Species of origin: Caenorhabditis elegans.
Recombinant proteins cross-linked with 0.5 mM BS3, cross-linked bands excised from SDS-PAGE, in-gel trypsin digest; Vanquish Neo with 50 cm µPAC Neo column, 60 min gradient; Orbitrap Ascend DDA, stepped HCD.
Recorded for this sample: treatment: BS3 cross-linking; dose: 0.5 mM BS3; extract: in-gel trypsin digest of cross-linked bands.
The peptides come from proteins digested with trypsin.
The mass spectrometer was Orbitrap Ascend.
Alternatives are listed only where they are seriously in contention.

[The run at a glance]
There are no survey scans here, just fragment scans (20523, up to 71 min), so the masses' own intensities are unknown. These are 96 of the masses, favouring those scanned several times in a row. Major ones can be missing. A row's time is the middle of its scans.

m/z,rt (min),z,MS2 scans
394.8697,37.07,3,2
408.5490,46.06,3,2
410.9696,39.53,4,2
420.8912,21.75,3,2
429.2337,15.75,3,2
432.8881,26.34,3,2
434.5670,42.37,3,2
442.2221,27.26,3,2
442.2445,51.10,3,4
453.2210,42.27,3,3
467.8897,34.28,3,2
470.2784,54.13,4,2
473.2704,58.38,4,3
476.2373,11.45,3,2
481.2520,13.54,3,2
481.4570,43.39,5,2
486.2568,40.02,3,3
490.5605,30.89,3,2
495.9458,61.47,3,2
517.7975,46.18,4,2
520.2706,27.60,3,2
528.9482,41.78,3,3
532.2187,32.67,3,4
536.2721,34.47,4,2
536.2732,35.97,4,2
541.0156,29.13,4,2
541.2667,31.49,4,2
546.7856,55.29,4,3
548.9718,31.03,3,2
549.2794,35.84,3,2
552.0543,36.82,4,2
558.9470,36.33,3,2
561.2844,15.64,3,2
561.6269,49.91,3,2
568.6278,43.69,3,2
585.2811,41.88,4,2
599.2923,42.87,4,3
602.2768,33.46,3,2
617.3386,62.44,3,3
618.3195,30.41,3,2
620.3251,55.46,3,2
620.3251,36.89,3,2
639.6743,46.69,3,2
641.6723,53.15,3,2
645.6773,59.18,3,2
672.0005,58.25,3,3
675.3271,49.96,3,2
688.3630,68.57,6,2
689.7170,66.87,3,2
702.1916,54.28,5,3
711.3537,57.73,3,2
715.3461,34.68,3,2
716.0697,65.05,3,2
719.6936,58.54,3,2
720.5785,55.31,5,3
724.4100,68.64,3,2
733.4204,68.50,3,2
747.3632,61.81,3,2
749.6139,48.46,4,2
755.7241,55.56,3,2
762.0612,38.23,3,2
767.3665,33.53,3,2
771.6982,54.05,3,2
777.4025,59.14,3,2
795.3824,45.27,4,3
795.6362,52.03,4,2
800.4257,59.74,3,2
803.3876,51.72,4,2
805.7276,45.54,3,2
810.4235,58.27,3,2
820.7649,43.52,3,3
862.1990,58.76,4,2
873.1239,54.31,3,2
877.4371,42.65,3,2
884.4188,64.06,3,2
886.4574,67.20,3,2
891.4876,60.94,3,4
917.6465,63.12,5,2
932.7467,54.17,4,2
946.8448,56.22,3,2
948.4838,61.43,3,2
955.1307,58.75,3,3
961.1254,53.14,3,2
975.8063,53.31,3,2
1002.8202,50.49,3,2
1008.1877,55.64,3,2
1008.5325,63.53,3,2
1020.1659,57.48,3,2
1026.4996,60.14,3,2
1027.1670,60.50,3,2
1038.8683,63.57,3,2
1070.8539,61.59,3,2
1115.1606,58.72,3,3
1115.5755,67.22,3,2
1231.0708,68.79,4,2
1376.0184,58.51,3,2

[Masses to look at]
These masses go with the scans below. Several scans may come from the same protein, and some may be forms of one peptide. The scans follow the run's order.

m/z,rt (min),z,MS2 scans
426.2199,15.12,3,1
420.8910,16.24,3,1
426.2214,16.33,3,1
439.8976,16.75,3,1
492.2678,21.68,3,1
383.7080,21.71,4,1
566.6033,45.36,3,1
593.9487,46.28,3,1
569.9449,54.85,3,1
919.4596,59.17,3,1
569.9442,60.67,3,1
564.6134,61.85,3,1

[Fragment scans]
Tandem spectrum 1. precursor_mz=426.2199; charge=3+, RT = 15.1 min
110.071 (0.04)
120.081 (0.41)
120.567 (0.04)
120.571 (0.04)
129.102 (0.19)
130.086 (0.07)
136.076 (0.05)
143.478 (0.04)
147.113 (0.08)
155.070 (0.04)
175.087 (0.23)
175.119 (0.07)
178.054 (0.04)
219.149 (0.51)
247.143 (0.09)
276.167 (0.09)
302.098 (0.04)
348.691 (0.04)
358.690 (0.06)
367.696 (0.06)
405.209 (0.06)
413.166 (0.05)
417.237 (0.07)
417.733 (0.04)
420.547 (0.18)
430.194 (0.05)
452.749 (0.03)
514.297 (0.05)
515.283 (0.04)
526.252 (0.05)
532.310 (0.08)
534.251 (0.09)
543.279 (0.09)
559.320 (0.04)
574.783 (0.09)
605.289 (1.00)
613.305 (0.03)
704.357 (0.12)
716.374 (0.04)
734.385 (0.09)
What each peak is: 147.11: y1 | 532.31: y4 | 734.39: y5 | 367.70: y5^2 | 452.75: y7^2 | 574.78: y9^2 | 430.19: b4 | 543.28: b5 | 129.10: y1-H2O | 130.09: y1-NH3 | 514.30: y4-H2O | 515.28: y4-NH3 | 716.37: y5-H2O | 358.69: y5-H2O^2 | 413.17: b4-NH3 | 526.25: b5-NH3 | 420.55: parent-NH3^3 | 302.10: int(DEG)
Suggested sequence: KDEGIW[Oxidation]EQKK [fairly high, 90%]
Source protein: Mitotic chromosome and X-chromosome-associated protein mix-1 (mix-1, Q09591)

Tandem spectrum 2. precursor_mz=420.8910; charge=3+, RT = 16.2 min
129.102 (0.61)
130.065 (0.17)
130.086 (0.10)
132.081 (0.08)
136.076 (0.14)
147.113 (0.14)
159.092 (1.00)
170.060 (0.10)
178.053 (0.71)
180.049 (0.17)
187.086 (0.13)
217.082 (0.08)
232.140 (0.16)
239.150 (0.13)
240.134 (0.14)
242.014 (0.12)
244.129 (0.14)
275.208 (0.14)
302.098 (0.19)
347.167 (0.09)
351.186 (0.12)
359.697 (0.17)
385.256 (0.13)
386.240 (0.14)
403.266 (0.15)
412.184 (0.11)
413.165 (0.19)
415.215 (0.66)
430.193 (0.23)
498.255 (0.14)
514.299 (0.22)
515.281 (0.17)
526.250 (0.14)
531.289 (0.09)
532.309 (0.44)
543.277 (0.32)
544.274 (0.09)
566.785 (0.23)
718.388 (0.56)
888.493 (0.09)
Against scan 1, this peptide measures about 15.99 Da lighter. Shared peaks include scan 1's b4, b5, y1 and y4. Shifted by that mass, divided by the ion's charge: scan 1's y5 to 718.39, y5^2 to 359.70, y9^2 to 566.79.
What each peak is: 147.11: y1 | 275.21: y2 | 403.27: y3 | 532.31: y4 | 718.39: y5 | 359.70: y5^2 | 888.49: y7 | 566.79: y9^2 | 244.13: b2 | 187.09: b3^2 | 430.19: b4 | 543.28: b5 | 129.10: y1-H2O | 130.09: y1-NH3 | 385.26: y3-H2O | 386.24: y3-NH3 | 514.30: y4-H2O | 515.28: y4-NH3 | 351.19: y5-NH3^2 | 412.18: b4-H2O | 413.17: b4-NH3 | 526.25: b5-NH3 | 415.22: parent-NH3^3 | 302.10: int(DEG) | 159.09: Imm-W
Suggested sequence: KDEGIWEQKK [high, 99%]
Source protein: Mitotic chromosome and X-chromosome-associated protein mix-1 (mix-1, Q09591)

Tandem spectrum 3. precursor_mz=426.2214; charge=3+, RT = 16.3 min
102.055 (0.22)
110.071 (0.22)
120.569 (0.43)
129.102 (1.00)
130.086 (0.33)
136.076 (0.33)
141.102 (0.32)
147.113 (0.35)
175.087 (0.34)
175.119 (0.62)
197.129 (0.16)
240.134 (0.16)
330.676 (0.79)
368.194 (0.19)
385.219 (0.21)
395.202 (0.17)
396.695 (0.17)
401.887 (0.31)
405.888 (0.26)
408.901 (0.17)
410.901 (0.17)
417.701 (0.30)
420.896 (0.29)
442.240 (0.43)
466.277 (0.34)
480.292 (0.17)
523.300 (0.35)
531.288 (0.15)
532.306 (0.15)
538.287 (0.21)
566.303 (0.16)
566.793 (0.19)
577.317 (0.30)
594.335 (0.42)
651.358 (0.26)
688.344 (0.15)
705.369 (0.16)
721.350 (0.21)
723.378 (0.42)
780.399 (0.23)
What each peak is: 147.11: y1 | 532.31: y4 | 129.10: y1-H2O | 130.09: y1-NH3 | 102.06: Imm-E
Suggested sequence: KDEGIW[Oxidation]EQKK [very low, 30%]; or anything else [medium, 70%]
Source protein: Mitotic chromosome and X-chromosome-associated protein mix-1 (mix-1, Q09591), if the peptide is right

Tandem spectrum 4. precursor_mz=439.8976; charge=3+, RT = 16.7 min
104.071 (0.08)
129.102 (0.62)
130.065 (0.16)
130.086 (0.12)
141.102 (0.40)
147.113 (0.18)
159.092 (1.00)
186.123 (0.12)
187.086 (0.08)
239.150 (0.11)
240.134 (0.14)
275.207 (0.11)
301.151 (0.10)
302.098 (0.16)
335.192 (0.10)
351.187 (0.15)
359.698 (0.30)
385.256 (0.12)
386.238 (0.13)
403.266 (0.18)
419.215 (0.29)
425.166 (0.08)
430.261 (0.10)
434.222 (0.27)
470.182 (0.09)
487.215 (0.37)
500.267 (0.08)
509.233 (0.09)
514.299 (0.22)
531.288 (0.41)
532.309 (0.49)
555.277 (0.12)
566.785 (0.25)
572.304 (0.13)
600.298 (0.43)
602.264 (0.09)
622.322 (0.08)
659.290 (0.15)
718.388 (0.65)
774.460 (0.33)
Compared with scan 2, the neutral mass is about 57.02 Da heavier. Shared peaks include that scan's y1, y2, y3, y4, y5, y5^2 and y9^2. Moved by the same mass: scan 2's b2 to 301.15, b4 to 487.22, b5 to 600.30.
What each peak is: 147.11: y1 | 275.21: y2 | 403.27: y3 | 532.31: y4 | 718.39: y5 | 359.70: y5^2 | 566.79: y9^2 | 186.12: b1 | 301.15: b2 | 487.22: b4 | 600.30: b5 | 129.10: y1-H2O | 130.09: y1-NH3 | 385.26: y3-H2O | 386.24: y3-NH3 | 514.30: y4-H2O | 351.19: y5-NH3^2 | 500.27: y8-H2O^2 | 572.30: a5 | 434.22: parent-NH3^3 | 302.10: int(DEG) | 159.09: Imm-W
Suggested sequence: [Carbamidomethyl]-KDEGIWEQKK [low, 60%]; or K[Carbamidomethyl]DEGIWEQKK [very low, 30%]
Localization is not certain.
Source protein: Mitotic chromosome and X-chromosome-associated protein mix-1 (mix-1, Q09591)

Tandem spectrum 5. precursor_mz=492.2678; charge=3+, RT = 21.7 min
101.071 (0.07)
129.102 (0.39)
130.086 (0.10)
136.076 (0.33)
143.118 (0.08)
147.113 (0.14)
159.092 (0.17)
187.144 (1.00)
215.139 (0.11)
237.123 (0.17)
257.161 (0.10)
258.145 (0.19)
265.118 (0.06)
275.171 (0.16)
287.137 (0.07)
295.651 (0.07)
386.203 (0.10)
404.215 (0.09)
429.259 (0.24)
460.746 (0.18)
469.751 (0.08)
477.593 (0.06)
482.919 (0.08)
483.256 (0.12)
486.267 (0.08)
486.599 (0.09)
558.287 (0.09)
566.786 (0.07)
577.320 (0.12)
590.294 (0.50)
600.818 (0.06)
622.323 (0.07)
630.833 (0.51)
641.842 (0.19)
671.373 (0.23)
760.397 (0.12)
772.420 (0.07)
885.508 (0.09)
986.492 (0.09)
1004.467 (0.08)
What each peak is: 147.11: y1 | 275.17: y2 | 404.22: y3 | 590.29: y4 | 295.65: y4^2 | 760.40: y6 | 1004.47: y8 | 566.79: y9^2 | 630.83: y10^2 | 215.14: b2 | 772.42: b7 | 885.51: b8 | 600.82: b10^2 | 129.10: y1-H2O | 130.09: y1-NH3 | 257.16: y2-H2O | 258.15: y2-NH3 | 386.20: y3-H2O | 287.14: y4-NH3^2 | 622.32: y10-NH3^2 | 187.14: a2 | 486.27: parent-H2O^3 | 101.07: Imm-Q | 159.09: Imm-W | 486.60: parent-H2O^3 M+1
Suggested sequence: TIKKDEGIWEQK [high, 99%]
Source protein: Mitotic chromosome and X-chromosome-associated protein mix-1 (mix-1, Q09591)

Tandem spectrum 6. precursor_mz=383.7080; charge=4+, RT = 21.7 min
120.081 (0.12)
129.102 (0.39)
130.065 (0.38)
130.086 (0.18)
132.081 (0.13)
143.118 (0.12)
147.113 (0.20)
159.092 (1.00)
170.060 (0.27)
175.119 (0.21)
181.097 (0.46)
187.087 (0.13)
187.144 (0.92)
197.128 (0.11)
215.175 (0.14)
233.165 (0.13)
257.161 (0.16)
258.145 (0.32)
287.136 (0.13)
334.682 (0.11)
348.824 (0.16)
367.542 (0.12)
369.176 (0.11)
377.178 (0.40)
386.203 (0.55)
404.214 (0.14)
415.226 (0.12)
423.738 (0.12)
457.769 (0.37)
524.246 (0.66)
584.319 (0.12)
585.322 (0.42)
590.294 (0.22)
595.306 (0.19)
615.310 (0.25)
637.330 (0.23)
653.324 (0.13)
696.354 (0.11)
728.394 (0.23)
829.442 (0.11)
What each peak is: 147.11: y1 | 404.21: y3 | 590.29: y4 | 258.15: b6^3 | 829.44: b7 | 415.23: b7^2 | 129.10: y1-H2O | 130.09: y1-NH3 | 257.16: y2-H2O | 386.20: y3-H2O | 287.14: y4-NH3^2 | 197.13: b2-H2O | 187.14: a2 | 159.09: Imm-W
Suggested sequence: TIKK[Carbamidomethyl]DEGIWEQK [very low, 25%]; or TIK[Carbamidomethyl]KDEGIWEQK [very low, 15%]; or [Carbamidomethyl]-TIKKDEGIWEQK [very low, 15%]; or TIKKD[Carbamidomethyl]EGIWEQK [very low, 10%]; or anything else [very low, 35%]
Localization is not certain.
Source protein: Mitotic chromosome and X-chromosome-associated protein mix-1 (mix-1, Q09591), if the peptide is right

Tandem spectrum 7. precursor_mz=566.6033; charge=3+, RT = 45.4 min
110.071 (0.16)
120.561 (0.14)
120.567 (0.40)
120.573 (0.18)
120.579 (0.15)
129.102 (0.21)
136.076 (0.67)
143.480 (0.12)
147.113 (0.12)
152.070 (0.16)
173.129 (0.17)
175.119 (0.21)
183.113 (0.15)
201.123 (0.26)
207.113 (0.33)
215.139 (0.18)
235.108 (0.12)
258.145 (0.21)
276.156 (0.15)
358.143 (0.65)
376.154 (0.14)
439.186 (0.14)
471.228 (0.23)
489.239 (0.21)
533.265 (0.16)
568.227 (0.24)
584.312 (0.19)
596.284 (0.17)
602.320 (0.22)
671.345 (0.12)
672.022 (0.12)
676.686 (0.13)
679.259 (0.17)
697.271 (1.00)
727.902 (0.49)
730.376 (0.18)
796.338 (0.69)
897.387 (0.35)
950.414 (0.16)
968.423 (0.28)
What each peak is: 147.11: y1 | 276.16: y2 | 439.19: y3 | 568.23: y4 | 697.27: y5 | 796.34: y6 | 897.39: y7 | 968.42: y8 | 376.15: b3 | 489.24: b4 | 602.32: b5 | 730.38: b6 | 129.10: y1-H2O | 258.15: y2-H2O | 679.26: y5-H2O | 950.41: y8-H2O | 596.28: y10-H2O^2 | 358.14: b3-H2O | 471.23: b4-H2O | 584.31: b5-H2O | 201.12: a2
Suggested sequence: EVM[Oxidation]LLQATVEEM[Dioxidation]EK [fairly high, 90%]
Source protein: Mitotic chromosome and X-chromosome-associated protein mix-1 (mix-1, Q09591)

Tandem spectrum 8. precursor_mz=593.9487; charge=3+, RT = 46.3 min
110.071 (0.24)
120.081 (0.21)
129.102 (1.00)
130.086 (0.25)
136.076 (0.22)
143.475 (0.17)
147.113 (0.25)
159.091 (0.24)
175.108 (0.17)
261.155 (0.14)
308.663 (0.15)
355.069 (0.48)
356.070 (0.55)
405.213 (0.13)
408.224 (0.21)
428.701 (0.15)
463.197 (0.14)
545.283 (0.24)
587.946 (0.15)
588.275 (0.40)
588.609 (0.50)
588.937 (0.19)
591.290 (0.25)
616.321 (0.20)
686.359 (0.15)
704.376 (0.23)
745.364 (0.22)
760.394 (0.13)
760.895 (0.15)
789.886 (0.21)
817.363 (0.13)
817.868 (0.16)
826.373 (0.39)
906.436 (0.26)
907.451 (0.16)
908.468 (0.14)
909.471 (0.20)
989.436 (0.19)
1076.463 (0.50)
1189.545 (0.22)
What each peak is: 147.11: y1 | 261.16: y2 | 408.22: y3 | 545.28: y4 | 616.32: y5 | 308.66: y5^2 | 745.36: y6 | 989.44: y8 | 1076.46: y9 | 1189.55: y10 | 826.37: y13^2 | 405.21: b3 | 591.29: b4 | 704.38: b5 | 906.44: b7 | 817.36: b13^2 | 129.10: y1-H2O | 130.09: y1-NH3 | 428.70: y7-H2O^2 | 686.36: b5-H2O | 587.95: parent-H2O^3 | 588.28: parent-NH3^3 | 463.20: int(FEW) | 110.07: Imm-H | 120.08: Imm-F | 159.09: Imm-W | 588.61: parent-NH3^3 M+1 | 817.87: b13^2 M+1
Suggested sequence: KFEWLSDEEAHFNK [high, 99%]
Source protein: Mitotic chromosome and X-chromosome-associated protein mix-1 (mix-1, Q09591)

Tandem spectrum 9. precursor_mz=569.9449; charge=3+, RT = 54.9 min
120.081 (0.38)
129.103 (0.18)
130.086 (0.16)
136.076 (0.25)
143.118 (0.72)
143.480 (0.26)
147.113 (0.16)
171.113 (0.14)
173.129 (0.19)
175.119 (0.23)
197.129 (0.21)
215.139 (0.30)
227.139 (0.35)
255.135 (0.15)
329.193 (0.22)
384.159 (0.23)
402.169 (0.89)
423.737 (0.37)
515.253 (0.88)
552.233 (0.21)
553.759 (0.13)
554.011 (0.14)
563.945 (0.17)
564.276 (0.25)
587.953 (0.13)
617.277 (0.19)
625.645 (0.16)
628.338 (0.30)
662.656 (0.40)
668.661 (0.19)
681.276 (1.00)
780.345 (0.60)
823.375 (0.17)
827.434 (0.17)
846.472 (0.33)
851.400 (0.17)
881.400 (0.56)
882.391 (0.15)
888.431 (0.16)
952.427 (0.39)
What each peak is: 147.11: y1 | 552.23: y4 | 681.28: y5 | 780.35: y6 | 881.40: y7 | 952.43: y8 | 402.17: b3 | 515.25: b4 | 628.34: b5 | 827.43: b7 | 129.10: y1-H2O | 130.09: y1-NH3 | 617.28: y5-CH4SO | 888.43: y8-CH4SO | 384.16: b3-H2O | 563.95: parent-H2O^3 | 564.28: parent-H2O^3 M+1
Suggested sequence: [Acetyl]-EVMLLQATVEEM[Oxidation]EK [fairly high, 85%]; or anything else [very low, 15%]
Source protein: Mitotic chromosome and X-chromosome-associated protein mix-1 (mix-1, Q09591)

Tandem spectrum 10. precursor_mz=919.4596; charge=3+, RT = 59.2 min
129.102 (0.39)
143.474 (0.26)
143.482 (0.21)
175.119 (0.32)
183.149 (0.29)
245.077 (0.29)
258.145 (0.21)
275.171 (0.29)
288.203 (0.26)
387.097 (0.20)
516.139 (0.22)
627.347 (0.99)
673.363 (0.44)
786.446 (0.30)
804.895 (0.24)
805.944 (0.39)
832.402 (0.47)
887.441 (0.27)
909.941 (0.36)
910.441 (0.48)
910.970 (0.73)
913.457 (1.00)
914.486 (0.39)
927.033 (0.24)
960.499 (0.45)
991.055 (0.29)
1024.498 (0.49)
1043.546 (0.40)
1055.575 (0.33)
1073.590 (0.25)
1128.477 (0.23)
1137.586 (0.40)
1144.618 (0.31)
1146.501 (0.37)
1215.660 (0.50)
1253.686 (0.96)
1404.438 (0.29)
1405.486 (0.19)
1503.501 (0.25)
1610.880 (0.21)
What each peak is: 275.17: y2 | 832.40: y7 | 960.50: y8 | 1073.59: y9 | 1144.62: y10 | 1215.66: y11 | 1610.88: y15 | 805.94: y15^2 | 991.06: y18^2 | 1055.58: y19^2 | 1146.50: b9 | 129.10: y1-H2O | 258.15: y2-NH3 | 387.10: b3-H2O | 516.14: b4-H2O | 1128.48: b9-H2O | 913.46: parent-H2O^3
Suggested sequence: EC[Carbamidomethyl]DELEEKLPNAIAALKDAELEQK [fairly high, 90%]
Source protein: Mitotic chromosome and X-chromosome-associated protein mix-1 (mix-1, Q09591)

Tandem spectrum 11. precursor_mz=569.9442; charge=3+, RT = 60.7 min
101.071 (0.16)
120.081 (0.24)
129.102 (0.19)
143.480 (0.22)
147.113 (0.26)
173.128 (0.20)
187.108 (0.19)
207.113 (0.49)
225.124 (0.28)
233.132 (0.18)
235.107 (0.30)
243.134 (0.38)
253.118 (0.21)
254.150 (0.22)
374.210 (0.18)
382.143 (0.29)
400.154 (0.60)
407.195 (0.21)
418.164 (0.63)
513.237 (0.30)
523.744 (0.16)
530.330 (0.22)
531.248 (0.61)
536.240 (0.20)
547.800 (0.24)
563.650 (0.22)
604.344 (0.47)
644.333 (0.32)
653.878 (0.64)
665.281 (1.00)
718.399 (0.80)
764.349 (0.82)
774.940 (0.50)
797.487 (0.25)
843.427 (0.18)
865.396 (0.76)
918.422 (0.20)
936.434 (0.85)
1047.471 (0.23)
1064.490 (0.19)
What each peak is: 147.11: y1 | 407.20: y3 | 536.24: y4 | 665.28: y5 | 764.35: y6 | 865.40: y7 | 936.43: y8 | 1064.49: y9 | 418.16: b3 | 531.25: b4 | 644.33: b5 | 843.43: b7 | 129.10: y1-H2O | 918.42: y8-H2O | 1047.47: y9-NH3 | 523.74: y9-H2O^2 | 253.12: b2-H2O | 400.15: b3-H2O | 513.24: b4-H2O | 243.13: a2 | 374.21: int(M[Oxidation]LL) | 101.07: Imm-Q
Suggested sequence: [Acetyl]-EVM[Oxidation]LLQATVEEMEK [low, 60%]; or anything else [low, 40%]
Source protein: Mitotic chromosome and X-chromosome-associated protein mix-1 (mix-1, Q09591), if the peptide is right

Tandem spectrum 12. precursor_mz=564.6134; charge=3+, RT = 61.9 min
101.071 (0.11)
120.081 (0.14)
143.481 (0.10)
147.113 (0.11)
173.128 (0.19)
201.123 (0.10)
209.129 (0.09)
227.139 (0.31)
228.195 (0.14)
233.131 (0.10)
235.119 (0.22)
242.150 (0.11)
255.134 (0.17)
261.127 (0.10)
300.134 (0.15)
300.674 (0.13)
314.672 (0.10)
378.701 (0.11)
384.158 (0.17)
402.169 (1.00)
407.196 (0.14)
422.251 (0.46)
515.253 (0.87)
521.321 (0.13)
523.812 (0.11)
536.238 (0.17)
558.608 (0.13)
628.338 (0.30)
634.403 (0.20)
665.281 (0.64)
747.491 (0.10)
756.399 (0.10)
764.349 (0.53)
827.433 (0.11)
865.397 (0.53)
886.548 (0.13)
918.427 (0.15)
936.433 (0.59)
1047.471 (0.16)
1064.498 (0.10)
Relative to scan 9, the neutral mass is about 15.99 Da lighter. The peaks in common include scan 9's b3, b4, b5, b7 and y1. Moved by the same mass: scan 9's y4 to 536.24, y5 to 665.28, y6 to 764.35, y7 to 865.40, y8 to 936.43.
What each peak is: 147.11: y1 | 407.20: y3 | 536.24: y4 | 665.28: y5 | 764.35: y6 | 865.40: y7 | 936.43: y8 | 1064.50: y9 | 255.13: b2 | 402.17: b3 | 515.25: b4 | 628.34: b5 | 756.40: b6 | 827.43: b7 | 918.43: y8-H2O | 1047.47: y9-NH3 | 384.16: b3-H2O | 227.14: a2 | 558.61: parent-H2O^3 | 173.13: int(TV-CO) | 201.12: int(TV) | 233.13: int(M[Oxidation]L-CO) | 242.15: int(LQ) | 261.13: int(M[Oxidation]L) | 101.07: Imm-Q
Suggested sequence: [Delta:H(2)C(2)]-EVM[Oxidation]LLQATVEEMEK [fairly high, 90%]
Source protein: Mitotic chromosome and X-chromosome-associated protein mix-1 (mix-1, Q09591)

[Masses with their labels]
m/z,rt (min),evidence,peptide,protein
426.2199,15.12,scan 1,KDEGIW[Oxidation]EQKK,mix-1
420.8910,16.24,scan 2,KDEGIWEQKK,mix-1
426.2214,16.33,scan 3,KDEGIW[Oxidation]EQKK (only a guess),"mix-1, if the peptide is right"
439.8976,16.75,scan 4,[Carbamidomethyl]-KDEGIWEQKK (site uncertain),mix-1
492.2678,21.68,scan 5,TIKKDEGIWEQK,mix-1
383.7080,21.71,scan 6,TIKK[Carbamidomethyl]DEGIWEQK (only a guess),"mix-1, if the peptide is right"
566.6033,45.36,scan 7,EVM[Oxidation]LLQATVEEM[Dioxidation]EK,mix-1
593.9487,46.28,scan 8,KFEWLSDEEAHFNK,mix-1
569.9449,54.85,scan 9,[Acetyl]-EVMLLQATVEEM[Oxidation]EK,mix-1
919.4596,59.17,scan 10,EC[Carbamidomethyl]DELEEKLPNAIAALKDAELEQK,mix-1
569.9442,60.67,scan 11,[Acetyl]-EVM[Oxidation]LLQATVEEMEK (uncertain),"mix-1, if the peptide is right"
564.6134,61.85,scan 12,[Delta:H(2)C(2)]-EVM[Oxidation]LLQATVEEMEK,mix-1

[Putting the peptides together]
- Scans 1, 2, 4, 5, 7, 8, 9, 10 and 12: 5 peptides of Mitotic chromosome and X-chromosome-associated protein mix-1 (mix-1, Q09591). These scans cover residues 833-859, 861-884 and 952-965 of its 1244 residues. Scans 3, 6 and 11 may belong here too.